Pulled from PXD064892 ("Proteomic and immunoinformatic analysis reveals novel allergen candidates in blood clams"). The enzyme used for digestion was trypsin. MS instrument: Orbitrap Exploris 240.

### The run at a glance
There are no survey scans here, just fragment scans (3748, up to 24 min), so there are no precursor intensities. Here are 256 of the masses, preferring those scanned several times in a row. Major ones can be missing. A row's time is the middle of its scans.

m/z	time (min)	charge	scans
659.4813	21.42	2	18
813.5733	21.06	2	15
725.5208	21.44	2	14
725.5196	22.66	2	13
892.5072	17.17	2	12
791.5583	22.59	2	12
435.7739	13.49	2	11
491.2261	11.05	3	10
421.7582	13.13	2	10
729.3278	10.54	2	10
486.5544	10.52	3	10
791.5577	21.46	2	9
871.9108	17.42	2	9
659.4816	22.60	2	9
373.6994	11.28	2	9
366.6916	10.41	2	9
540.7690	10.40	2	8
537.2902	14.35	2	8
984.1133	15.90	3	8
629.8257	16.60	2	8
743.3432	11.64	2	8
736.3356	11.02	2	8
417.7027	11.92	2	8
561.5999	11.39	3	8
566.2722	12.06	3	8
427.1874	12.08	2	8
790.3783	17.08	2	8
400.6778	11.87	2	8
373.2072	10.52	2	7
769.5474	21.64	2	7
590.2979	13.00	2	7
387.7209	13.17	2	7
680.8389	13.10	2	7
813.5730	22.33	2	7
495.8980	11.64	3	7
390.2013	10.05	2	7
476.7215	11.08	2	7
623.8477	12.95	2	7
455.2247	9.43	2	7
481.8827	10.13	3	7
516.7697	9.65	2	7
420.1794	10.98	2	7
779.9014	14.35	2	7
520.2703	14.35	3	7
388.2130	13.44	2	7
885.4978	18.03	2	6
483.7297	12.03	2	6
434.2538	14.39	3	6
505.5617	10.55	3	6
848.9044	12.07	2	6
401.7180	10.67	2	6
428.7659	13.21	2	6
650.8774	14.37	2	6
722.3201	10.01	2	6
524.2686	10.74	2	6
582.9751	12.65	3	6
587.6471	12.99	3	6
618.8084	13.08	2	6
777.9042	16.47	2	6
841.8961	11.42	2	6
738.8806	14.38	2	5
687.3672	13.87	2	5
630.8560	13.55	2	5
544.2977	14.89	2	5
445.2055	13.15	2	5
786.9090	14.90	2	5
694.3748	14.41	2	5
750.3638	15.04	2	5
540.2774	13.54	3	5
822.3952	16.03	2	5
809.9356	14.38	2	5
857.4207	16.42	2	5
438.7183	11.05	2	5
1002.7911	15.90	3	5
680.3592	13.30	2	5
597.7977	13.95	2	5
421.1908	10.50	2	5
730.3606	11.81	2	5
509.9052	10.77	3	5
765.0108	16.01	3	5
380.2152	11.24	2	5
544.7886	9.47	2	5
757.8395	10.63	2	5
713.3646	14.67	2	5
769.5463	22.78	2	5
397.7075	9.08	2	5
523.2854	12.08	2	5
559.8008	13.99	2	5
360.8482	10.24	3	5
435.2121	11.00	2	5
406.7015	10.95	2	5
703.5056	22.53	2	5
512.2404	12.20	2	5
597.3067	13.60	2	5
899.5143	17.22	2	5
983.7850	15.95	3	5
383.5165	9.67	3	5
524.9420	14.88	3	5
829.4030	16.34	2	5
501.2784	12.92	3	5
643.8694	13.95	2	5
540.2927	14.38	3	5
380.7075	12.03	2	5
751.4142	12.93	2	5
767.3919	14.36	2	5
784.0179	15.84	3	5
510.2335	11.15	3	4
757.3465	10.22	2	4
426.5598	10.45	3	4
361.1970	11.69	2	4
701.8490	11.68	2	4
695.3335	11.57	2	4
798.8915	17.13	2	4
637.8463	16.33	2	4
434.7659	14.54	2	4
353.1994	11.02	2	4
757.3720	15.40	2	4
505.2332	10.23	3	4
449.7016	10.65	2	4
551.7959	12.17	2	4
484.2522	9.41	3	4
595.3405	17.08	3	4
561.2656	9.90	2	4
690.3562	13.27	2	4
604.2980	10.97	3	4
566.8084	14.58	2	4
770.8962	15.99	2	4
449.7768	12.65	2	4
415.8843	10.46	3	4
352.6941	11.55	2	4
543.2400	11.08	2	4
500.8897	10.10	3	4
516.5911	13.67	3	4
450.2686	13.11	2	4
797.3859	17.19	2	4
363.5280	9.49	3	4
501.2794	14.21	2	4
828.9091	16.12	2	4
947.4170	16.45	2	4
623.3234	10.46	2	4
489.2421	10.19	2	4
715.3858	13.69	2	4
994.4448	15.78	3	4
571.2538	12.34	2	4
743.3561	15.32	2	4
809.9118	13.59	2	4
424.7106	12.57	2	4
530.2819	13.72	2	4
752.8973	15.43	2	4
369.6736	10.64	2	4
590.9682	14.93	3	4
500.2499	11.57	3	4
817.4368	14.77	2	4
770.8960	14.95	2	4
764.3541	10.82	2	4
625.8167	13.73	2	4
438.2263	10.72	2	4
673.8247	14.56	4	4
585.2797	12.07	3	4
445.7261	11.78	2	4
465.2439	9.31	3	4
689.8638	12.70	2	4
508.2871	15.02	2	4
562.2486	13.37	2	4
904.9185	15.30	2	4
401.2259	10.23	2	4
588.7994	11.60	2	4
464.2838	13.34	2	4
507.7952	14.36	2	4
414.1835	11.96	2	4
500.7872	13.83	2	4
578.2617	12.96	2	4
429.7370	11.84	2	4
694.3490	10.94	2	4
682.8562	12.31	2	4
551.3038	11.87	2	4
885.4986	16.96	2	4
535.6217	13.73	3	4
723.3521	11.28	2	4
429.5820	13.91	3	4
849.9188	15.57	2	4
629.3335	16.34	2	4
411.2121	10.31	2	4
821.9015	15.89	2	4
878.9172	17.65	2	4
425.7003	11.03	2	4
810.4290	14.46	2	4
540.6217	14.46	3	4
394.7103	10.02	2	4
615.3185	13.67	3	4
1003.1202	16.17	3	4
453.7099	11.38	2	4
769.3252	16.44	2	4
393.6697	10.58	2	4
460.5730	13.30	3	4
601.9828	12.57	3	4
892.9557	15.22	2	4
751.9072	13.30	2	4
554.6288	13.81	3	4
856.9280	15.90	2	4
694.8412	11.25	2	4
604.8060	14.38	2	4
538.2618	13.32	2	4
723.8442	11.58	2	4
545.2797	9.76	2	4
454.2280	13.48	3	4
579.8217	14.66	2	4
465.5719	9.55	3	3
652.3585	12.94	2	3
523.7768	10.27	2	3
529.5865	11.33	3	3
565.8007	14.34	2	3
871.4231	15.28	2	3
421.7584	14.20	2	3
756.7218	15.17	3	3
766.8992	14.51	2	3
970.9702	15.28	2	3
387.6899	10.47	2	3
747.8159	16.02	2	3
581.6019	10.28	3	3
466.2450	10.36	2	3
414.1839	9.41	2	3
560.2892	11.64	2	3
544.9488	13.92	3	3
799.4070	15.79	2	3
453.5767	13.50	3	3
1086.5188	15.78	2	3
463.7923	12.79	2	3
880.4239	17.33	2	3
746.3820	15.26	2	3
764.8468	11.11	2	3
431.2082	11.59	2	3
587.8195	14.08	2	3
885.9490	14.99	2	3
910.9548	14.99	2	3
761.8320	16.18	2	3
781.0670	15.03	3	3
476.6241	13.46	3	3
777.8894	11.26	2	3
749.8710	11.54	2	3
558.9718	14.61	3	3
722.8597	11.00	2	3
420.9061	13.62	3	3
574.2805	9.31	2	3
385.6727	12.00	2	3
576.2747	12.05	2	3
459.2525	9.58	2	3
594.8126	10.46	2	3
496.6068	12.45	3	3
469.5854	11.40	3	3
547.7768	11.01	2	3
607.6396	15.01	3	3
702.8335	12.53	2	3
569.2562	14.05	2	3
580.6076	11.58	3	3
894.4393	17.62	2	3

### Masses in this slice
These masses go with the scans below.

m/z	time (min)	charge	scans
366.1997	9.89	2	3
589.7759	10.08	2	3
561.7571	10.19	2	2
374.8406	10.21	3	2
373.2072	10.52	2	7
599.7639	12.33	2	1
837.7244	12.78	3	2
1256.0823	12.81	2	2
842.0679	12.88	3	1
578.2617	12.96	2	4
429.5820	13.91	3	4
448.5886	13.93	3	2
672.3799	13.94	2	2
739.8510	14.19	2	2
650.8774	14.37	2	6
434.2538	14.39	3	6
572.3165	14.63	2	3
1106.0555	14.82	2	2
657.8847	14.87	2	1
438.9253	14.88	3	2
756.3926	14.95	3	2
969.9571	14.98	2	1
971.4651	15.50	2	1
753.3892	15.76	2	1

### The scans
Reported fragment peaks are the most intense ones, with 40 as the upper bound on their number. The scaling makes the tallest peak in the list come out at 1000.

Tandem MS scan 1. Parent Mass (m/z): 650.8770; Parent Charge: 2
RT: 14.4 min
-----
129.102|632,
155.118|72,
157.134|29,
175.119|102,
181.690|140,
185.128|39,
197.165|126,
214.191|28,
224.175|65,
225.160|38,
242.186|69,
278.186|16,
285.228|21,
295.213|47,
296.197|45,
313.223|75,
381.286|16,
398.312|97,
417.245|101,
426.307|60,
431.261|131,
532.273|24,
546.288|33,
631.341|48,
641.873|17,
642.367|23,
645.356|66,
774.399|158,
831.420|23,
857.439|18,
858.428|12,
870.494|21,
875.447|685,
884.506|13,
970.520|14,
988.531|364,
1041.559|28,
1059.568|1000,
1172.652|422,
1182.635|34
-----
ID: KLAITEVDLE(+14.02)R, probability 60% or KLAITE(+14.02)VDLER, probability 20% or KLAITEVD(+14.02)LER, probability 5%
Ions assigned for the leading candidate:
* 1059.568 = y9
* 875.447 = y7
* 1172.652 = y10
* 988.531 = y8
* 774.399 = y6
* 431.261 = y3
* 175.119 = y1
* 398.312 = a4
* 313.223 = b3
* 242.186 = b2
* 645.356 = y5
* 224.175 = b2-H2O
* 426.307 = b4
* 295.213 = b3-H2O
* 296.197 = b3-NH3
* 185.128 = int LA
* 225.160 = b2-NH3
* 546.288 = y4
* 157.134 = int LA-CO
* 214.191 = a2
* 1041.559 = y9-H2O
* 642.367 = prec-NH3++
* 285.228 = a3
* 870.494 = b8
* 857.439 = y7-H2O
* 641.873 = prec-H2O++
* 970.520 = y8-H2O
* 858.428 = y7-NH3

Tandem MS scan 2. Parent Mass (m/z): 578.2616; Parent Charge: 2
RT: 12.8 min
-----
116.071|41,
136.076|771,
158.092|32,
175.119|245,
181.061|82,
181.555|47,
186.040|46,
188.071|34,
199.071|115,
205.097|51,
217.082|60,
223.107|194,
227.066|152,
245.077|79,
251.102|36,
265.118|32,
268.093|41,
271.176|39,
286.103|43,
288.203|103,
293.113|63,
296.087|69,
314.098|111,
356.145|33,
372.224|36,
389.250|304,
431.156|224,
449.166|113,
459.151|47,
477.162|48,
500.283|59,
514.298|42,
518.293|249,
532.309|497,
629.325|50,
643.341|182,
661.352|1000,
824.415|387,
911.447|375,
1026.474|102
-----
ID: EDSYEE(+14.02)TIR, probability 50% or EDSYE(+14.02)ETIR, probability 40%
Ions assigned for the leading candidate:
* 661.352 = y5
* 136.076 = imm(Y)
* 532.309 = y4
* 824.415 = y6
* 911.447 = y7
* 389.250 = y3
* 175.119 = y1
* 223.107 = int SY-CO
* 643.341 = y5-H2O
* 227.066 = b2-H2O
* 314.098 = b3-H2O
* 288.203 = y2
* 1026.474 = y8
* 245.077 = b2
* 293.113 = int YE
* 217.082 = a2
* 477.162 = b4-H2O
* 514.298 = y4-H2O
* 271.176 = y2-NH3
* 251.102 = int SY
* 372.224 = y3-NH3
* 265.118 = int YE-CO
* 158.092 = y1-NH3

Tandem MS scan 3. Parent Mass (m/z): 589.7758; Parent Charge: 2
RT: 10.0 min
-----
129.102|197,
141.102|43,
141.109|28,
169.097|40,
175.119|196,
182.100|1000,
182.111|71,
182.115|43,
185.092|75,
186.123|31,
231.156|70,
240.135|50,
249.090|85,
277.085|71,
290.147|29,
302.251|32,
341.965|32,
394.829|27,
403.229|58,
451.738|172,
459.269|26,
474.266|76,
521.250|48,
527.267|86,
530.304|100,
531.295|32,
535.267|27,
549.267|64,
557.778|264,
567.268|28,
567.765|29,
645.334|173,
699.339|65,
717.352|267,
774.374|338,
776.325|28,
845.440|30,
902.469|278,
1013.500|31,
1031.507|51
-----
ID: M(+15.99)EK(+57.02)ENALDR, probability 40% or M(+15.99)EKE(+57.02)NALDR, probability 15%
Ions assigned for the leading candidate:
* 902.469 = y7
* 717.352 = y6
* 557.778 = prec-CH4SO++
* 175.119 = y1
* 451.738 = y7++
* 249.090 = a2
* 474.266 = y4
* 277.085 = b2
* 699.339 = y6-H2O
* 403.229 = y3
* 1031.507 = y8
* 1013.500 = y8-H2O
* 290.147 = y2
* 776.325 = b6

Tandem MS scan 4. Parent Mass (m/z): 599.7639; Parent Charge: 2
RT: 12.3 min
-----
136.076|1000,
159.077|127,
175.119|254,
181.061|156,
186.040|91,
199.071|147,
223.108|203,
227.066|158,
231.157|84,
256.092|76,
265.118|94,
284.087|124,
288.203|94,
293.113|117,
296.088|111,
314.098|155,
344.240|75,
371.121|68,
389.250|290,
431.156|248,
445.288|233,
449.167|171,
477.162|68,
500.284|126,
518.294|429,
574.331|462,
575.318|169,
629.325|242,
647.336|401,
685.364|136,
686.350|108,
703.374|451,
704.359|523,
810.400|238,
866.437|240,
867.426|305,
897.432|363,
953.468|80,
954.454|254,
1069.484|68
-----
ID: EDSYE(+57.02)ETIR, probability 55% or ED(+57.02)SYEETIR, probability 15%
Ions assigned for the leading candidate:
* 136.076 = imm(Y)
* 704.359 = y5
* 518.294 = y4
* 867.426 = y6
* 389.250 = y3
* 954.454 = y7
* 175.119 = y1
* 227.066 = b2-H2O
* 314.098 = b3-H2O
* 500.284 = y4-H2O
* 686.350 = y5-H2O
* 288.203 = y2
* 477.162 = b4-H2O
* 1069.484 = y8

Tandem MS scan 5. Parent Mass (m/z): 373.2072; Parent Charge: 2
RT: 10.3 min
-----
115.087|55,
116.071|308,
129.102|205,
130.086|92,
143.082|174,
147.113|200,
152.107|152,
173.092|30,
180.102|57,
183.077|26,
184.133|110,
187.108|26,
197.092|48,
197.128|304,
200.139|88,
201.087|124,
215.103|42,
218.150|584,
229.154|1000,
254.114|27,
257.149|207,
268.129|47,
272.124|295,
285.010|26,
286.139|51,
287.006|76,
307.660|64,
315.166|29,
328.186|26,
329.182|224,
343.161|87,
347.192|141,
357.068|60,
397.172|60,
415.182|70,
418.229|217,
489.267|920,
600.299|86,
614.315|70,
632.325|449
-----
ID: LE(+14.02)AAEAK, probability 90%
Ions assigned:
* 229.154 = a2
* 489.267 = y5
* 218.150 = y2
* 632.325 = y6
* 272.124 = int AAE
* 329.182 = y3-H2O
* 418.229 = y4
* 257.149 = b2
* 129.102 = y1-H2O
* 147.113 = y1
* 143.082 = int AA
* 347.192 = y3
* 201.087 = int AE
* 130.086 = y1-NH3
* 200.139 = y2-H2O
* 343.161 = int AAEA
* 614.315 = y6-H2O
* 415.182 = int E(+14.02)AAE
* 307.660 = y6-H2O++
* 115.087 = int AA-CO
* 286.139 = int E(+14.02)AA
* 197.092 = int E(+14.02)A-H2O
* 268.129 = int E(+14.02)AA-H2O
* 215.103 = int E(+14.02)A
* 173.092 = int AE-CO
* 254.114 = int AAE-H2O
* 328.186 = b3
* 187.108 = int E(+14.02)A-CO
* 183.077 = int AE-H2O

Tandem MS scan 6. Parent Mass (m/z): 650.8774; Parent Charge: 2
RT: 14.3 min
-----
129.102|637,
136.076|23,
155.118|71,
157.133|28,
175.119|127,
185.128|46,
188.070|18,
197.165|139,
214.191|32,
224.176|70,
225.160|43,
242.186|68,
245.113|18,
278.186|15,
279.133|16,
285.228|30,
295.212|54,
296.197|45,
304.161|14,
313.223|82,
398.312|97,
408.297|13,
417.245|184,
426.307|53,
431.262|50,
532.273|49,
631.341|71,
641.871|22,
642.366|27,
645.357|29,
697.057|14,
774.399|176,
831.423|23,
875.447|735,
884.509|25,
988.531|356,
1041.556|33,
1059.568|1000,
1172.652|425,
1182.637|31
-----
ID: KLAITE(+14.02)VDLER, probability 90%
Ions assigned:
* 1059.568 = y9
* 875.447 = y7
* 1172.652 = y10
* 988.531 = y8
* 417.245 = y3
* 774.399 = y6
* 175.119 = y1
* 398.312 = a4
* 313.223 = b3
* 631.341 = y5
* 224.176 = b2-H2O
* 242.186 = b2
* 295.212 = b3-H2O
* 426.307 = b4
* 532.273 = y4
* 185.128 = int LA
* 296.197 = b3-NH3
* 225.160 = b2-NH3
* 1041.556 = y9-H2O
* 214.191 = a2
* 285.228 = a3
* 157.133 = int LA-CO
* 642.366 = prec-NH3++
* 884.509 = b8
* 641.871 = prec-H2O++
* 245.113 = int TE(+14.02)
* 304.161 = y2
* 408.297 = b4-H2O

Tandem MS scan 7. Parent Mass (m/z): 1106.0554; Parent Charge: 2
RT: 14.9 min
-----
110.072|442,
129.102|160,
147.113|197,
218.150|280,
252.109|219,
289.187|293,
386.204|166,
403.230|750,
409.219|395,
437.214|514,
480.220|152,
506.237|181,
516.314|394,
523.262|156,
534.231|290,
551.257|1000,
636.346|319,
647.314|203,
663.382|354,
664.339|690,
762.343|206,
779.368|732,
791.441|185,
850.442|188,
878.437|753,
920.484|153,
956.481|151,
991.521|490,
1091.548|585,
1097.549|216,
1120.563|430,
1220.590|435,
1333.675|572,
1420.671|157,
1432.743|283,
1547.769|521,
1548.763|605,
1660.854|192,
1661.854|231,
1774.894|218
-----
ID: LGEHNIDVLEGNEQFINAAK, probability 99%
Ions assigned:
* 551.257 = b5
* 878.437 = b8
* 403.230 = y4
* 779.368 = b7
* 664.339 = b6
* 1548.763 = y14 isotope
* 1091.548 = y10
* 1333.675 = y12
* 1547.769 = y14
* 437.214 = b4
* 991.521 = b9
* 110.072 = imm(H)
* 1220.590 = y11
* 1120.563 = b10
* 409.219 = a4
* 516.314 = y5
* 663.382 = y6
* 636.346 = a6
* 289.187 = y3
* 534.231 = b5-NH3
* 1432.743 = y13
* 218.150 = y2
* 1661.854 = y15 isotope
* 252.109 = int HN
* 1774.894 = y16
* 1097.549 = prec-NH3++
* 762.343 = b7-NH3
* 647.314 = b6-NH3
* 147.113 = y1
* 1660.854 = y15
* 850.442 = a8
* 791.441 = y7
* 386.204 = y4-NH3
* 129.102 = y1-H2O
* 1420.671 = b13
* 523.262 = a5
* 920.484 = y8
* 480.220 = int HNID
* 956.481 = y17++

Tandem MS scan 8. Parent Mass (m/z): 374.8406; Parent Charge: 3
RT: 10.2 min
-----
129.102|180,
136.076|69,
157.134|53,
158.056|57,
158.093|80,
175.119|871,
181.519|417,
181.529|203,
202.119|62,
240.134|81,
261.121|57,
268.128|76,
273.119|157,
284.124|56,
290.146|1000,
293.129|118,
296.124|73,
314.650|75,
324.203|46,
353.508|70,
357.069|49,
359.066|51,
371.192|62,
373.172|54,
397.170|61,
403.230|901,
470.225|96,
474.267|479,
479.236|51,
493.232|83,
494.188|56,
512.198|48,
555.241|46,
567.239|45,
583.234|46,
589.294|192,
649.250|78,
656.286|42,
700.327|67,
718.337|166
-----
ID: M(+15.99)EKEN(+0.98)ALDR, probability 99%
Ions assigned:
* 290.146 = y2
* 403.230 = y3
* 175.119 = y1
* 474.267 = y4
* 589.294 = y5
* 718.337 = y6
* 273.119 = y2-NH3
* 470.225 = b4-CH4SO
* 158.093 = y1-NH3
* 649.250 = b5
* 353.508 = prec-CH4SO+++
* 700.327 = y6-H2O
* 202.119 = y3++
* 373.172 = int KEN(+0.98)
* 479.236 = y8-H2O++
* 656.286 = b6-CH4SO

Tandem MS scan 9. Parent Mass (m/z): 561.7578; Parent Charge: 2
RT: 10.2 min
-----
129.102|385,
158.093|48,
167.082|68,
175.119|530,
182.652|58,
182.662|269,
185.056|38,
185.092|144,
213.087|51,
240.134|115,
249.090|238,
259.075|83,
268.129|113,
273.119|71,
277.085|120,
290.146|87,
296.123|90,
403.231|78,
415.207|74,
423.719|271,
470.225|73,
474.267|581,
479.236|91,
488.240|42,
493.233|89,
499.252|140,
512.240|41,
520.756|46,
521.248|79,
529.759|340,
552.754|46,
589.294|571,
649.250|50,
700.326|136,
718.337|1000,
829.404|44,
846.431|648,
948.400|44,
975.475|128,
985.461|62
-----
The same neutral mass as scan 8, in a different charge state and at about the same time. The peaks in common include that scan's b5, y1, y2, y3, y4, y5 and y6.
ID: M(+15.99)EKEN(+0.98)ALDR, probability 99%
Ions assigned:
* 718.337 = y6
* 846.431 = y7
* 474.267 = y4
* 589.294 = y5
* 175.119 = y1
* 529.759 = prec-CH4SO++
* 423.719 = y7++
* 249.090 = a2
* 700.326 = y6-H2O
* 975.475 = y8
* 277.085 = b2
* 479.236 = y8-H2O++
* 290.146 = y2
* 259.075 = b2-H2O
* 403.231 = y3
* 415.207 = y7-NH3++
* 470.225 = b4-CH4SO
* 273.119 = y2-NH3
* 213.087 = b2-CH4SO
* 649.250 = b5
* 158.093 = y1-NH3
* 552.754 = prec-H2O++
* 948.400 = b8
* 829.404 = y7-NH3
* 488.240 = y8++

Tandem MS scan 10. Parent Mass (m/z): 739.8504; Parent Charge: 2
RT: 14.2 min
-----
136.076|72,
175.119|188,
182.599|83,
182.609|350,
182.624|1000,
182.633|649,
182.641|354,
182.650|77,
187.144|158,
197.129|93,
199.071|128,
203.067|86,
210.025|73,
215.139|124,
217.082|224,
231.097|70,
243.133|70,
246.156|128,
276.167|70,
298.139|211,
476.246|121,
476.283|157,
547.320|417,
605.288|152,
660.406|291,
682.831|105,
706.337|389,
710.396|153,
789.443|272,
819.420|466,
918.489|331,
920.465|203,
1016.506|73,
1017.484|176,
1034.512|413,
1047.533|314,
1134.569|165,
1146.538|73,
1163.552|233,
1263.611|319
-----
ID: DSLENTLTETEAR, probability 85%
Ions assigned:
* 819.420 = y7
* 1034.512 = y9
* 706.337 = y6
* 1163.552 = y10
* 298.139 = b3-H2O
* 920.465 = y8
* 175.119 = y1
* 1017.484 = y9-NH3
* 605.288 = y5
* 246.156 = y2
* 476.246 = y4
* 203.067 = b2
* 1016.506 = y9-H2O

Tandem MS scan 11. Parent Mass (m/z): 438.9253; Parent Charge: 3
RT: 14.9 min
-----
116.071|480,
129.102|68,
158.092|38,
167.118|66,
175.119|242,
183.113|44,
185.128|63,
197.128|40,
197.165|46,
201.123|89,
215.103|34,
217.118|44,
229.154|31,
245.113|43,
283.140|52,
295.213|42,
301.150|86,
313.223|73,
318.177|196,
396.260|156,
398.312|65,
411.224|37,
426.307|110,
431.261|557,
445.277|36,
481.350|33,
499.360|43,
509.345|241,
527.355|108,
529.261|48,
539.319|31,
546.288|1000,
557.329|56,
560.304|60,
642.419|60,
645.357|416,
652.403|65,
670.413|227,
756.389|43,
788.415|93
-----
Against scan 6, this peptide measures about 14.01 Da heavier. Shared peaks include scan 6's b3, b4 and y1. Moved by the same mass: that scan's y2 to 318.177, y3 to 431.261, y4 to 546.288, y5 to 645.357, y6 to 788.415.
ID: KLAITE(+14.02)VDLE(+14.02)R, probability 90%
Ions assigned:
* 546.288 = y4
* 431.261 = y3
* 645.357 = y5
* 175.119 = y1
* 509.345 = b5-H2O
* 670.413 = b6
* 318.177 = y2
* 426.307 = b4
* 527.355 = b5
* 788.415 = y6
* 301.150 = y2-NH3
* 313.223 = b3
* 652.403 = b6-H2O
* 398.312 = a4
* 185.128 = int LA
* 642.419 = a6
* 529.261 = y4-NH3
* 217.118 = int TE(+14.02)-CO
* 245.113 = int TE(+14.02)
* 499.360 = a5
* 295.213 = b3-H2O
* 158.092 = y1-NH3
* 215.103 = int VD

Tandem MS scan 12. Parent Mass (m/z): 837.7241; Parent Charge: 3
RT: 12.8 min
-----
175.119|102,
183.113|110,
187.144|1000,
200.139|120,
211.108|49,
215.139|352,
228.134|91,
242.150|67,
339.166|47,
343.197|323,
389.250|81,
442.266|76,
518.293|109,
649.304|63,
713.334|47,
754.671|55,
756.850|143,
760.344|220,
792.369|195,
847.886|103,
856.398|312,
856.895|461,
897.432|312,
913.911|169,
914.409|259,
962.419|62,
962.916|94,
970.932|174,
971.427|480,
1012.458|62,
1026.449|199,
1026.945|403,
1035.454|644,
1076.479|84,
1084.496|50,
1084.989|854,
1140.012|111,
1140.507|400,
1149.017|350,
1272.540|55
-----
ID: TLQVQ(+0.98)NDQASQREDSYEETIR, probability 45% or TLQVQN(+0.98)DQASQREDSYEETIR, probability 40% or TLQVQNDQ(+0.98)ASQREDSYEETIR, probability 10%
Ions assigned for the leading candidate:
* 187.144 = a2
* 1084.989 = y18++
* 1035.454 = y17++
* 856.895 = y14++ isotope
* 1026.945 = y17-NH3++
* 1140.507 = y19-NH3++
* 215.139 = b2
* 1149.017 = y19++
* 343.197 = b3
* 856.398 = y14++
* 897.432 = y7
* 914.409 = y15++ isotope
* 1026.449 = y17-H2O++
* 792.369 = y13++
* 970.932 = y16++
* 913.911 = y15++
* 756.850 = y12++
* 200.139 = int QV-CO
* 1140.012 = y19-H2O++
* 518.293 = y4
* 847.886 = y14-NH3++
* 175.119 = y1
* 962.916 = y16-NH3++ isotope
* 228.134 = int QV
* 1076.479 = y18-NH3++
* 389.250 = y3
* 442.266 = b4
* 242.150 = int LQ
* 649.304 = y10++
* 962.419 = y16-NH3++
* 1012.458 = y8
* 713.334 = y11++

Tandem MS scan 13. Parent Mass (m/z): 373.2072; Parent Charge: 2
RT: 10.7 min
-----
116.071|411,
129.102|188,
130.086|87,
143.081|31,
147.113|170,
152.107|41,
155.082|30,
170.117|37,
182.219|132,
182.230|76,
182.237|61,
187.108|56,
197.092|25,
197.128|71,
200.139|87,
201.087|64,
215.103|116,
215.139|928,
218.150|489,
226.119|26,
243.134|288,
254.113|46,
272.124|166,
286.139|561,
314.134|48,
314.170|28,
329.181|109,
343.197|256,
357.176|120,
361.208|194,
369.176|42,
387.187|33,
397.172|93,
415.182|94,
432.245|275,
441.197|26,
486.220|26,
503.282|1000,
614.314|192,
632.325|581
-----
Same precursor as scan 5 and at about the same time. A modification may sit on another residue here, which would move the fragments between the two sites. Recurring here: scan 5's y1, y2 and y6.
ID: LEAAE(+14.02)AK, probability 90%
Ions assigned:
* 503.282 = y5
* 215.139 = a2
* 632.325 = y6
* 286.139 = int AAE(+14.02)
* 218.150 = y2
* 243.134 = b2
* 432.245 = y4
* 343.197 = y3-H2O
* 361.208 = y3
* 614.314 = y6-H2O
* 129.102 = y1-H2O
* 147.113 = y1
* 272.124 = int EAA
* 357.176 = int AAE(+14.02)A
* 215.103 = int AE(+14.02)
* 415.182 = int EAAE(+14.02)
* 200.139 = y2-H2O
* 130.086 = y1-NH3
* 201.087 = int EA
* 187.108 = int AE(+14.02)-CO
* 254.113 = int EAA-H2O
* 143.081 = int AA
* 314.170 = b3
* 197.092 = int AE(+14.02)-H2O

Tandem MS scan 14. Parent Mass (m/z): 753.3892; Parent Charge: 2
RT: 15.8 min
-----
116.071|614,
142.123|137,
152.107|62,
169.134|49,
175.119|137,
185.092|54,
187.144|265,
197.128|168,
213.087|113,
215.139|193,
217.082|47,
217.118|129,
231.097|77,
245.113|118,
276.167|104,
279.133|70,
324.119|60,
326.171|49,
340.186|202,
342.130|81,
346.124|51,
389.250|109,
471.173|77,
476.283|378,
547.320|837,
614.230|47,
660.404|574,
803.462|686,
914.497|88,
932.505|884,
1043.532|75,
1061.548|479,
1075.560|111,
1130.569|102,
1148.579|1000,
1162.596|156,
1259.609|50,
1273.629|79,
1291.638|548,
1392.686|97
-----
ID: no confident match

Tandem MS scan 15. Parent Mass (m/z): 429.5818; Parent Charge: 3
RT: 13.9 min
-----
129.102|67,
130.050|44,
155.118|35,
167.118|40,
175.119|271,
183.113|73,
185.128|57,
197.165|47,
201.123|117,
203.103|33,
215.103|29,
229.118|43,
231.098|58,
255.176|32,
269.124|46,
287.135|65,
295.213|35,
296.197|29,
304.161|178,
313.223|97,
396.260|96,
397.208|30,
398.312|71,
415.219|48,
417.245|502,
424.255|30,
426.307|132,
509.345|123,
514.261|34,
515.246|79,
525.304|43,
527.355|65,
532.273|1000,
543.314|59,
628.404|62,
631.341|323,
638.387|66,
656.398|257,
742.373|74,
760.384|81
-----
Relative to scan 6, this peptide measures about 14.02 Da lighter. Shared peaks include scan 6's b3, b4, y1, y2, y3, y4 and y5. Shifted by that mass: scan 6's y6 to 760.384.
ID: KLAITEVDLER, probability 99%
Ions assigned:
* 532.273 = y4
* 417.245 = y3
* 631.341 = y5
* 175.119 = y1
* 656.398 = b6
* 304.161 = y2
* 426.307 = b4
* 509.345 = b5-H2O
* 201.123 = int EV-CO
* 313.223 = b3
* 760.384 = y6
* 515.246 = y4-NH3
* 742.373 = y6-H2O
* 398.312 = a4
* 638.387 = b6-H2O
* 287.135 = y2-NH3
* 527.355 = b5
* 628.404 = a6
* 231.098 = int TE
* 185.128 = int LA
* 415.219 = int AITE
* 229.118 = int EV
* 295.213 = b3-H2O
* 514.261 = y4-H2O
* 203.103 = int TE-CO
* 255.176 = b5-H2O++
* 215.103 = int VD
* 296.197 = b3-NH3

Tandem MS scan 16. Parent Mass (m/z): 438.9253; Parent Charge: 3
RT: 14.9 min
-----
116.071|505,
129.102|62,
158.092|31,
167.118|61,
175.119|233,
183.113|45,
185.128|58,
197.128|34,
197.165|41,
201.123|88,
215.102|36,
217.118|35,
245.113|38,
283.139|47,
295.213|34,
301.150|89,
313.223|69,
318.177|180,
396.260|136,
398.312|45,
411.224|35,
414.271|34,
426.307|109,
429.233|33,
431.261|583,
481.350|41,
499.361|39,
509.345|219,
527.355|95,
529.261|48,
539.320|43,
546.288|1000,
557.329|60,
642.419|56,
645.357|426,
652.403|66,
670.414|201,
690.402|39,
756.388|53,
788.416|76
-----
The same precursor as scan 11 and at about the same time. The peaks in common include scan 11's b5, b6, y1, y2, y3, y4, y5 and y6.
ID: KLAITE(+14.02)VDLE(+14.02)R, probability 90%
Ions assigned:
* 546.288 = y4
* 431.261 = y3
* 645.357 = y5
* 175.119 = y1
* 509.345 = b5-H2O
* 670.414 = b6
* 318.177 = y2
* 426.307 = b4
* 527.355 = b5
* 301.150 = y2-NH3
* 788.416 = y6
* 313.223 = b3
* 652.403 = b6-H2O
* 185.128 = int LA
* 642.419 = a6
* 529.261 = y4-NH3
* 398.312 = a4
* 499.361 = a5
* 245.113 = int TE(+14.02)
* 215.102 = int VD
* 217.118 = int TE(+14.02)-CO
* 295.213 = b3-H2O
* 429.233 = int AITE(+14.02)
* 158.092 = y1-NH3

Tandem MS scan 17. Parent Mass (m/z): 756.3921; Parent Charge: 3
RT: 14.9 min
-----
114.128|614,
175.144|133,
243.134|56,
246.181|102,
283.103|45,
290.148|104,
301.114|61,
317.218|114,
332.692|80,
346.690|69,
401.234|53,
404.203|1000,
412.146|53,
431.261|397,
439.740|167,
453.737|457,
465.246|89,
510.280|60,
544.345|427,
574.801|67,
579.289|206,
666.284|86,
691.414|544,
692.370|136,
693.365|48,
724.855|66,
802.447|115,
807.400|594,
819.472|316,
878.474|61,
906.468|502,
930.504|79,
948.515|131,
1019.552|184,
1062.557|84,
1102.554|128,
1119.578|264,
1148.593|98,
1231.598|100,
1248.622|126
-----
ID: (+28.03)-LGEHNIDVLEGNEQFINAAK(+28.03), probability 90%
Ions assigned:
* 404.203 = b7++
* 114.128 = a1
* 807.400 = b7
* 691.414 = y6
* 906.468 = b8
* 453.737 = b8++
* 544.345 = y5
* 431.261 = y4
* 819.472 = y7
* 1119.578 = y10
* 579.289 = b5
* 1019.552 = b9
* 692.370 = b6
* 175.144 = y1
* 948.515 = y8
* 1102.554 = y10-NH3
* 1248.622 = y11
* 802.447 = y7-NH3
* 317.218 = y3
* 290.148 = b5++
* 246.181 = y2
* 1231.598 = y11-NH3
* 1148.593 = b10
* 465.246 = b4
* 1062.557 = y9
* 930.504 = y8-H2O
* 346.690 = b6++
* 574.801 = b10++
* 724.855 = b13++
* 301.114 = int EGN
* 878.474 = a8
* 510.280 = b9++
* 243.134 = int LE
* 283.103 = int EGN-H2O

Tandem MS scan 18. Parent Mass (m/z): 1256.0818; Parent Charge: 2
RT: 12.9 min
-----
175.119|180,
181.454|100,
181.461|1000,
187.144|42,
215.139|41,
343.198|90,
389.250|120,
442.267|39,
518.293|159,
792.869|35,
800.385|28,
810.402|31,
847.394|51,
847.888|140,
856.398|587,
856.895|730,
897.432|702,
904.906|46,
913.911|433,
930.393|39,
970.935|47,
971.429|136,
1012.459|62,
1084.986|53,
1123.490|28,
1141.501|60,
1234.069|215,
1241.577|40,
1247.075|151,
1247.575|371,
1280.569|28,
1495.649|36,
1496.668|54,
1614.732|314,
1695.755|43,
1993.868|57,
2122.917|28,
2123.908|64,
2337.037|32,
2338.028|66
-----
ID: TLQVQN(+0.98)DQASQREDSYEETIR, probability 80% or TLQVQ(+0.98)NDQASQREDSYEETIR, probability 15%
Ions assigned for the leading candidate:
* 856.895 = y14++ isotope
* 897.432 = y7
* 856.398 = y14++
* 913.911 = y15++
* 1247.575 = prec-NH3++
* 1614.732 = b14
* 175.119 = y1
* 518.293 = y4
* 1247.075 = prec-H2O++
* 847.888 = y14-NH3++
* 971.429 = y16++
* 389.250 = y3
* 343.198 = b3
* 2338.028 = b20 isotope
* 2123.908 = b18 isotope
* 1012.459 = y8
* 1141.501 = y9
* 1993.868 = b17
* 1084.986 = y18++
* 847.394 = y14-H2O++
* 904.906 = y15-H2O++
* 187.144 = a2
* 215.139 = b2
* 442.267 = b4
* 2337.037 = b20
* 810.402 = y6
* 1280.569 = y10-NH3
* 800.385 = b7
* 1123.490 = y9-H2O
* 2122.917 = b18

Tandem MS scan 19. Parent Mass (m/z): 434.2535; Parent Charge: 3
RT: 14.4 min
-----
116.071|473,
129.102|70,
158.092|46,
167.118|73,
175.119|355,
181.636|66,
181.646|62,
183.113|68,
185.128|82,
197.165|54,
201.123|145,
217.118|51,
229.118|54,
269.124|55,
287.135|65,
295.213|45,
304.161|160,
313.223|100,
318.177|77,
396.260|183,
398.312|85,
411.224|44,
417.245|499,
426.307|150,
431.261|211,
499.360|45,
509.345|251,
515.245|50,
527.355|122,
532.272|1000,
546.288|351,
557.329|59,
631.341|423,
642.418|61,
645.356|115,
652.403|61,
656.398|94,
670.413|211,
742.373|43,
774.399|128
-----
Same neutral mass as scan 6, in a different charge state and at about the same time. The peaks in common include that scan's b3, b4, y1, y2, y3, y4, y5 and y6.
ID: KLAITE(+14.02)VDLER, probability 90%
Ions assigned:
* 532.272 = y4
* 417.245 = y3
* 631.341 = y5
* 175.119 = y1
* 509.345 = b5-H2O
* 670.413 = b6
* 304.161 = y2
* 426.307 = b4
* 201.123 = int DL-CO
* 774.399 = y6
* 527.355 = b5
* 313.223 = b3
* 398.312 = a4
* 185.128 = int LA
* 287.135 = y2-NH3
* 642.418 = a6
* 652.403 = b6-H2O
* 229.118 = int DL
* 515.245 = y4-NH3
* 158.092 = y1-NH3
* 295.213 = b3-H2O
* 499.360 = a5

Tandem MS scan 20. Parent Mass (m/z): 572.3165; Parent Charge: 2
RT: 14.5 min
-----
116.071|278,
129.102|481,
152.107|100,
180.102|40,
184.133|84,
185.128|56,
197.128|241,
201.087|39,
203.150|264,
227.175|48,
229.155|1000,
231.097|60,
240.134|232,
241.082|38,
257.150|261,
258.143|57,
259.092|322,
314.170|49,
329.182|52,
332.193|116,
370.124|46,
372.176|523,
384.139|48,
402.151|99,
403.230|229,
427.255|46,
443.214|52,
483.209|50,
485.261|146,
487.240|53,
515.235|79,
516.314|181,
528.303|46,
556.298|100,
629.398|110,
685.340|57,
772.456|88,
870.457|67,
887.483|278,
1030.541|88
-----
ID: unknown

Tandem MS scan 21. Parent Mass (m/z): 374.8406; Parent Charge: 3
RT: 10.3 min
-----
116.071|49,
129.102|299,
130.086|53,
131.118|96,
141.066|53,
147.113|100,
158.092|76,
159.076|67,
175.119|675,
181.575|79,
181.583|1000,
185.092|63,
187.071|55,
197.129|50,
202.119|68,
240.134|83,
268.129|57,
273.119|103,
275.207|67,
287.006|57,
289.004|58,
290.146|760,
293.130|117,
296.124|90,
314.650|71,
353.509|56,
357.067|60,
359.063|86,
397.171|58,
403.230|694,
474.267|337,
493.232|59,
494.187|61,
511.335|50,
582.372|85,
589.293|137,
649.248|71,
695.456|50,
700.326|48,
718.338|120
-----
The same precursor as scan 8 and at about the same time. Recurring here: scan 8's b5, y1, y2, y3, y3++, y4, y5 and y6.
ID: M(+15.99)EKEN(+0.98)ALDR, probability 99%
Ions assigned:
* 290.146 = y2
* 403.230 = y3
* 175.119 = y1
* 474.267 = y4
* 589.293 = y5
* 718.338 = y6
* 273.119 = y2-NH3
* 158.092 = y1-NH3
* 649.248 = b5
* 202.119 = y3++
* 159.076 = int N(+0.98)A-CO
* 353.509 = prec-CH4SO+++
* 187.071 = int N(+0.98)A
* 700.326 = y6-H2O

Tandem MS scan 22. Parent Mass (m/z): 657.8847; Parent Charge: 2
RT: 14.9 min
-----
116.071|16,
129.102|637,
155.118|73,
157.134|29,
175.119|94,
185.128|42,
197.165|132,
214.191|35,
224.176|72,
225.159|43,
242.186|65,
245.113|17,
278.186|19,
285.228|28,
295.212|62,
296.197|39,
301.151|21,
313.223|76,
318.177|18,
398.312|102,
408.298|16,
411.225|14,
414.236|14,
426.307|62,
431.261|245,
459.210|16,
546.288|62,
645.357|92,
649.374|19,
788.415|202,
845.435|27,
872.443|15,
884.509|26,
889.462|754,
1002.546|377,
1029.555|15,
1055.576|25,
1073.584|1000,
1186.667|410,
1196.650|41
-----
Same neutral mass as scan 11, at another charge and at about the same time. Recurring here: that scan's b3, b4, y1, y2, y3, y4, y5 and y6.
ID: KLAITE(+14.02)VDLE(+14.02)R, probability 90%
Ions assigned:
* 1073.584 = y9
* 889.462 = y7
* 1186.667 = y10
* 1002.546 = y8
* 431.261 = y3
* 788.415 = y6
* 398.312 = a4
* 175.119 = y1
* 645.357 = y5
* 313.223 = b3
* 224.176 = b2-H2O
* 242.186 = b2
* 295.212 = b3-H2O
* 546.288 = y4
* 426.307 = b4
* 225.159 = b2-NH3
* 185.128 = int LA
* 296.197 = b3-NH3
* 214.191 = a2
* 157.134 = int LA-CO
* 285.228 = a3
* 884.509 = b8
* 1055.576 = y9-H2O
* 301.151 = y2-NH3
* 649.374 = prec-NH3++
* 318.177 = y2
* 245.113 = int TE(+14.02)
* 459.210 = int TE(+14.02)VD
* 408.298 = b4-H2O
* 872.443 = y7-NH3
* 414.236 = y3-NH3

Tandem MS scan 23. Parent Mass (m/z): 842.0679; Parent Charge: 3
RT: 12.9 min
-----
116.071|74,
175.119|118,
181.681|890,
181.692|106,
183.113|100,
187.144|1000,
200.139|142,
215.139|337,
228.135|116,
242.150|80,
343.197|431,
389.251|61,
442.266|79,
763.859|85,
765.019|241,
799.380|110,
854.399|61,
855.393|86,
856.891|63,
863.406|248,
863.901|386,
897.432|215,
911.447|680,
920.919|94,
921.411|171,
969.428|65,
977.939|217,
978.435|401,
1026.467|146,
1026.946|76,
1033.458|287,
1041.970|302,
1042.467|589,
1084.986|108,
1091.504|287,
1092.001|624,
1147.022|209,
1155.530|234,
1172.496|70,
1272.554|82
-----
ID: TLQVQNDQASQREDSYEE(+14.02)TIR, probability 35% or TLQVQNDQASQREDSYE(+14.02)ETIR, probability 35% or TLQVQNDQASQRED(+14.02)SYEETIR, probability 5%
Ions assigned for the leading candidate:
* 187.144 = a2
* 911.447 = y7
* 1092.001 = y18++ isotope
* 1042.467 = y17++ isotope
* 343.197 = b3
* 978.435 = y16++ isotope
* 863.901 = y14++ isotope
* 215.139 = b2
* 1041.970 = y17++
* 1033.458 = y17-NH3++
* 1091.504 = y18++
* 863.406 = y14++
* 977.939 = y16++
* 1147.022 = y19-NH3++
* 1026.467 = y8
* 200.139 = int QV-CO
* 175.119 = y1
* 228.135 = int QV
* 920.919 = y15++
* 763.859 = y12++
* 242.150 = int LQ
* 442.266 = b4
* 969.428 = y16-NH3++
* 389.251 = y3
* 854.399 = y14-H2O++

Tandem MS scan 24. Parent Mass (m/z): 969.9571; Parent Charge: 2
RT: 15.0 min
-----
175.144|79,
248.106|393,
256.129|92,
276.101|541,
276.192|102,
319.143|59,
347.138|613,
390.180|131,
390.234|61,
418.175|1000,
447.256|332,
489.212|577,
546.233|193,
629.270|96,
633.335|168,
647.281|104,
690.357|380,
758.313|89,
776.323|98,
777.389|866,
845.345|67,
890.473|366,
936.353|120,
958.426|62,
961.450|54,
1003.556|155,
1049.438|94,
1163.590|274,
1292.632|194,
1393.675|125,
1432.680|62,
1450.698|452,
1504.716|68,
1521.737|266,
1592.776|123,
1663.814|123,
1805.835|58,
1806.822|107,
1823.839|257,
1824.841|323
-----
ID: (+28.03)-SC(+57.02)AAAGTEC(+57.02)LISGWGNTK(+28.03), probability 90%
Ions assigned:
* 418.175 = b4
* 777.389 = y7
* 347.138 = b3
* 489.212 = b5
* 276.101 = b2
* 1450.698 = y13
* 248.106 = a2
* 690.357 = y6
* 890.473 = y8
* 447.256 = y4
* 1824.841 = y17 isotope
* 1163.590 = y10
* 1521.737 = y14
* 1823.839 = y17
* 1292.632 = y11
* 546.233 = b6
* 633.335 = y5
* 1003.556 = y9
* 390.180 = a4
* 1393.675 = y12
* 1663.814 = y16
* 1592.776 = y15
* 936.353 = b9
* 1806.822 = y17-NH3
* 647.281 = b7
* 276.192 = y2
* 776.323 = b8
* 629.270 = b7-H2O
* 1049.438 = b10
* 758.313 = b8-H2O
* 175.144 = y1
* 1504.716 = y14-NH3
* 1432.680 = y13-H2O
* 390.234 = y3
* 319.143 = a3
* 1805.835 = y17-H2O
* 961.450 = prec-NH3++

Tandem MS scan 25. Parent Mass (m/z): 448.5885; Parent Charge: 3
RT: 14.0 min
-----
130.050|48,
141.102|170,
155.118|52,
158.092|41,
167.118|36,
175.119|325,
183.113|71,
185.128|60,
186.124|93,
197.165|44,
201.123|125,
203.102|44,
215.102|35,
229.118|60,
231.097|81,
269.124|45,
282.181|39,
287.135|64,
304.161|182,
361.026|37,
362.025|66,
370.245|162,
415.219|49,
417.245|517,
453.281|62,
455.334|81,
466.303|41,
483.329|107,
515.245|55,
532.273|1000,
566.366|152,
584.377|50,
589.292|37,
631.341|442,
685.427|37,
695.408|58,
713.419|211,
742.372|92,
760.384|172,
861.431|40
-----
Relative to scan 15, the neutral mass is about 57.02 Da heavier. Recurring here: that scan's y1, y2, y3, y4, y5 and y6. Shifted by that mass: scan 15's b3 to 370.245, b4 to 483.329, b5 to 584.377, b6 to 713.419.
ID: (+57.02)-KLAITEVDLER, probability 85% or K(+57.02)LAITEVDLER, probability 5%
Ions assigned for the leading candidate:
* 532.273 = y4
* 417.245 = y3
* 631.341 = y5
* 175.119 = y1
* 713.419 = b6
* 304.161 = y2
* 760.384 = y6
* 141.102 = b2-H2O++
* 370.245 = b3
* 566.366 = b5-H2O
* 201.123 = int EV-CO
* 483.329 = b4
* 186.124 = b1
* 742.372 = y6-H2O
* 231.097 = int TE
* 455.334 = a4
* 287.135 = y2-NH3
* 229.118 = int EV
* 185.128 = int LA
* 695.408 = b6-H2O
* 515.245 = y4-NH3
* 584.377 = b5
* 415.219 = int AITE
* 203.102 = int TE-CO
* 158.092 = y1-NH3
* 466.303 = b4-NH3
* 861.431 = y7
* 282.181 = b2-NH3
* 685.427 = a6
* 215.102 = int VD

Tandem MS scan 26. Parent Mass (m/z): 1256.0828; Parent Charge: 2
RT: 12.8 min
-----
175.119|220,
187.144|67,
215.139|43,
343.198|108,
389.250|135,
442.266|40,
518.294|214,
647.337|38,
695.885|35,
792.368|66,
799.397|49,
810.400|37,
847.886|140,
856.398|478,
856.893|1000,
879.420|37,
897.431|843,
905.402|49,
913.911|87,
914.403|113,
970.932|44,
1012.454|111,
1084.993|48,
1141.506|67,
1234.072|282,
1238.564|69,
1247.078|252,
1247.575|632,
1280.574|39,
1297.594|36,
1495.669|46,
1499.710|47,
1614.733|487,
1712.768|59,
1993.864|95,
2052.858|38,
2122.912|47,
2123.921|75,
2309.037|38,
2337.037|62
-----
ID: TLQVQNDQ(+0.98)ASQREDSYEETIR, probability 95%
Ions assigned:
* 856.893 = y14++
* 897.431 = y7
* 1247.575 = prec-NH3++
* 1614.733 = b14
* 1247.078 = prec-H2O++
* 175.119 = y1
* 518.294 = y4
* 847.886 = y14-H2O++
* 389.250 = y3
* 914.403 = y15++
* 1012.454 = y8
* 343.198 = b3
* 1993.864 = b17
* 2123.921 = b18 isotope
* 187.144 = a2
* 1141.506 = y9
* 792.368 = y13++
* 2337.037 = b20
* 1712.768 = y14
* 799.397 = b7
* 905.402 = y15-H2O++
* 1084.993 = y18++
* 2122.912 = b18
* 1499.710 = b13
* 1495.669 = y12-NH3
* 215.139 = b2
* 442.266 = b4
* 1280.574 = y10-NH3
* 2052.858 = y17-NH3
* 647.337 = y5
* 879.420 = y7-H2O
* 810.400 = y6
* 1297.594 = y10

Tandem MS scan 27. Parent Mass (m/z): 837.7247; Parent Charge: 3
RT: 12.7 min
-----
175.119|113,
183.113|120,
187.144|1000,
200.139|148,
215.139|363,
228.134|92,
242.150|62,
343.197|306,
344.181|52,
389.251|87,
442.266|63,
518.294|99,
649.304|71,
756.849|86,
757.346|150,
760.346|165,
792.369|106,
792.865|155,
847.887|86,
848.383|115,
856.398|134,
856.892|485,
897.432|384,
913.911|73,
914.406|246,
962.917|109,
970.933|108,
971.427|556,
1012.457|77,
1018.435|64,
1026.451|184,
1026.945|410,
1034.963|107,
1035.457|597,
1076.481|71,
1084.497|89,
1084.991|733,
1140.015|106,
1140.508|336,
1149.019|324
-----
Same neutral mass as scan 26, in a different charge state and at about the same time. A modification may sit on another residue here, which would move the fragments between the two sites. Recurring here: that scan's y1, y3, y4, y7, y8, y14++, y15++ and y18++.
ID: TLQVQNDQASQ(+0.98)REDSYEETIR, probability 70% or TLQVQNDQ(+0.98)ASQREDSYEETIR, probability 20% or TLQVQN(+0.98)DQASQREDSYEETIR, probability 5%
Ions assigned for the leading candidate:
* 187.144 = a2
* 1084.991 = y18++
* 1035.457 = y17++
* 971.427 = y16++
* 856.892 = y14++
* 1026.945 = y17-NH3++
* 897.432 = y7
* 215.139 = b2
* 1140.508 = y19-NH3++
* 1149.019 = y19++
* 343.197 = b3
* 914.406 = y15++
* 1026.451 = y17-H2O++
* 792.865 = y13++
* 757.346 = y12++
* 200.139 = int QV-CO
* 848.383 = y14-NH3++
* 175.119 = y1
* 962.917 = y16-NH3++
* 1140.015 = y19-H2O++
* 518.294 = y4
* 228.134 = int QV
* 389.251 = y3
* 847.887 = y14-H2O++
* 1012.457 = y8
* 649.304 = y10++
* 1076.481 = y18-NH3++
* 442.266 = b4
* 242.150 = int LQ
* 344.181 = int ETI

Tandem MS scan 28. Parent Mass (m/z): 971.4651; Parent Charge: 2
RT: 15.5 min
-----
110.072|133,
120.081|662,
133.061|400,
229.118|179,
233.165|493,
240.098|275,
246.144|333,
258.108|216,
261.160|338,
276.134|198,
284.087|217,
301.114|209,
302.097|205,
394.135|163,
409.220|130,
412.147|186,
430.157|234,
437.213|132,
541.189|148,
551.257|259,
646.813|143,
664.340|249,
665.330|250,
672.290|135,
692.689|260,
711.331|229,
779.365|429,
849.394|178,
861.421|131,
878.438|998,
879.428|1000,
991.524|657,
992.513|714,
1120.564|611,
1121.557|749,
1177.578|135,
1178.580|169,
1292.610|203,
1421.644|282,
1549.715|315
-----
ID: no reliable match

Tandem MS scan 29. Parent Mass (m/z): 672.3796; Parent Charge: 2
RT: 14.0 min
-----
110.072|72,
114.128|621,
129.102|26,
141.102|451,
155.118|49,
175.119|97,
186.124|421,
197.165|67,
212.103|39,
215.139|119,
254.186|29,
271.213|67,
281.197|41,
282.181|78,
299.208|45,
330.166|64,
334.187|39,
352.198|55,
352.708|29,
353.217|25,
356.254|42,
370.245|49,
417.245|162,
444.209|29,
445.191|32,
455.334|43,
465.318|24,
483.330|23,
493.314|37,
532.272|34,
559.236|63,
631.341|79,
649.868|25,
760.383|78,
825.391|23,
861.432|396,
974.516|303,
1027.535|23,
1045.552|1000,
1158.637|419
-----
Same neutral mass as scan 25, at another charge and at about the same time. Recurring here: scan 25's b3, b4, y1, y3, y4, y5, y6 and y7.
ID: (+57.02)-KLAITEVDLER, probability 60% or K(+57.02)LAITEVDLER, probability 30%
Ions assigned for the leading candidate:
* 1045.552 = y9
* 186.124 = b1
* 1158.637 = y10
* 861.432 = y7
* 974.516 = y8
* 417.245 = y3
* 215.139 = int IT
* 175.119 = y1
* 631.341 = y5
* 282.181 = b2-NH3
* 760.383 = y6
* 271.213 = a2
* 330.166 = int TEV
* 370.245 = b3
* 299.208 = b2
* 455.334 = a4
* 281.197 = b2-H2O
* 532.272 = y4
* 445.191 = int TEVD
* 353.217 = b3-NH3
* 465.318 = b4-H2O
* 1027.535 = y9-H2O
* 483.330 = b4

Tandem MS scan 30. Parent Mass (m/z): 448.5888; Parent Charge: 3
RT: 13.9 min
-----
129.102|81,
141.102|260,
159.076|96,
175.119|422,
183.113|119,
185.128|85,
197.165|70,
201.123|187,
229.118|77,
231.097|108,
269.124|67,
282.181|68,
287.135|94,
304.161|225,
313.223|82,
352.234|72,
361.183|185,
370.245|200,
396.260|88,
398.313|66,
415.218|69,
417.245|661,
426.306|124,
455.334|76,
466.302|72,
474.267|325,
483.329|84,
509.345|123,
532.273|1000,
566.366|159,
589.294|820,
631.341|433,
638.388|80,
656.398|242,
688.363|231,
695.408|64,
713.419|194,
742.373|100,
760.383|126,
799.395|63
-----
The same precursor as scan 25 and at about the same time. Recurring here: that scan's b4, b6, y1, y2, y3, y4, y5 and y6.
ID: (+57.02)-KLAITEVDLER, probability 60% or K(+57.02)LAITEVDLER, probability 5%
Ions assigned for the leading candidate:
* 532.273 = y4
* 417.245 = y3
* 631.341 = y5
* 175.119 = y1
* 141.102 = b2-H2O++
* 304.161 = y2
* 370.245 = b3
* 713.419 = b6
* 201.123 = int EV-CO
* 566.366 = b5-H2O
* 760.383 = y6
* 231.097 = int TE
* 742.373 = y6-H2O
* 287.135 = y2-NH3
* 185.128 = int LA
* 483.329 = b4
* 229.118 = int EV
* 455.334 = a4
* 352.234 = b3-H2O
* 466.302 = b4-NH3
* 415.218 = int AITE
* 282.181 = b2-NH3
* 695.408 = b6-H2O

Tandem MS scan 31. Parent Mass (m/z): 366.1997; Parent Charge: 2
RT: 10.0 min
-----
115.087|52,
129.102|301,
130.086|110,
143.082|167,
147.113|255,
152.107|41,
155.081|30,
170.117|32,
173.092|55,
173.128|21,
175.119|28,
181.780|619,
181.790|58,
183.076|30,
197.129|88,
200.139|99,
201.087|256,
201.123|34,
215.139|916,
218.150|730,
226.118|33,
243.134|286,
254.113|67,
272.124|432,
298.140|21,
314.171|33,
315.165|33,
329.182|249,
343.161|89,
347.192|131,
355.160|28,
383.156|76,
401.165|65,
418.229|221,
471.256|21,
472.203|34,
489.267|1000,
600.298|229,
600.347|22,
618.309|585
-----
Compared with scan 5, this peptide measures about 14.01 Da lighter. Shared peaks include scan 5's y1, y2, y3, y4 and y5. Moved by the same mass: that scan's b2 to 243.134, b3 to 314.171, y6 to 618.309.
ID: LEAAEAK, probability 99%
Ions assigned:
* 489.267 = y5
* 215.139 = a2
* 218.150 = y2
* 618.309 = y6
* 272.124 = int EAA
* 129.102 = y1-H2O
* 243.134 = b2
* 201.087 = int EA
* 147.113 = y1
* 329.182 = y3-H2O
* 600.298 = y6-H2O
* 418.229 = y4
* 143.082 = int AA
* 347.192 = y3
* 130.086 = y1-NH3
* 200.139 = y2-H2O
* 343.161 = int AAEA
* 254.113 = int EAA-H2O
* 401.165 = int EAAE
* 173.092 = int EA-CO
* 115.087 = int AA-CO
* 201.123 = y2-NH3
* 314.171 = b3
* 183.076 = int EA-H2O
* 471.256 = y5-H2O

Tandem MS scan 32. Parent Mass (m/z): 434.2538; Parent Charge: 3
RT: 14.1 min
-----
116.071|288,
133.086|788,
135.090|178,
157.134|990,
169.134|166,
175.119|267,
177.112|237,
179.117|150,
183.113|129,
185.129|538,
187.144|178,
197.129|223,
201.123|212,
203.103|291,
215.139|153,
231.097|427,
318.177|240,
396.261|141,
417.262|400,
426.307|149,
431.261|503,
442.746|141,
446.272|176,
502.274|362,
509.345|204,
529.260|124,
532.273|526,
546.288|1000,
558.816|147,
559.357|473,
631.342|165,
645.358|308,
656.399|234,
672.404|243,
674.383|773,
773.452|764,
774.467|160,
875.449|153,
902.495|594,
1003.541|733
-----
ID: none found

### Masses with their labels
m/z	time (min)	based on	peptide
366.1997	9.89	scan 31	LEAAEAK
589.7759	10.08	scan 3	M(+15.99)EK(+57.02)ENALDR (only a guess)
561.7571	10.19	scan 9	M(+15.99)EKEN(+0.98)ALDR
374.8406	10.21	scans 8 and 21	M(+15.99)EKEN(+0.98)ALDR
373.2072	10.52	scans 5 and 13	LE(+14.02)AAEAK
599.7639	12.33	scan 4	EDSYE(+57.02)ETIR (uncertain)
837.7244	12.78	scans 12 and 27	TLQVQNDQASQ(+0.98)REDSYEETIR (site uncertain)
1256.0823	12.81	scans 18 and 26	TLQVQNDQ(+0.98)ASQREDSYEETIR
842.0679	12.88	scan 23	TLQVQNDQASQREDSYEE(+14.02)TIR (only a guess)
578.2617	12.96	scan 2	EDSYEE(+14.02)TIR (site uncertain)
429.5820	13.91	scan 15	KLAITEVDLER
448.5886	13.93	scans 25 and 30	(+57.02)-KLAITEVDLER (site uncertain)
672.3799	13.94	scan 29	(+57.02)-KLAITEVDLER (site uncertain)
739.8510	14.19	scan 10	DSLENTLTETEAR
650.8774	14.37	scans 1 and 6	KLAITE(+14.02)VDLER
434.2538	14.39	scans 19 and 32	KLAITE(+14.02)VDLER
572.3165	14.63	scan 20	unknown
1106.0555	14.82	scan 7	LGEHNIDVLEGNEQFINAAK
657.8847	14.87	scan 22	KLAITE(+14.02)VDLE(+14.02)R
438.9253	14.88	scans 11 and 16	KLAITE(+14.02)VDLE(+14.02)R
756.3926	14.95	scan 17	(+28.03)-LGEHNIDVLEGNEQFINAAK(+28.03)
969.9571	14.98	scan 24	(+28.03)-SC(+57.02)AAAGTEC(+57.02)LISGWGNTK(+28.03)
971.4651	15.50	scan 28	unknown
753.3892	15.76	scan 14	unknown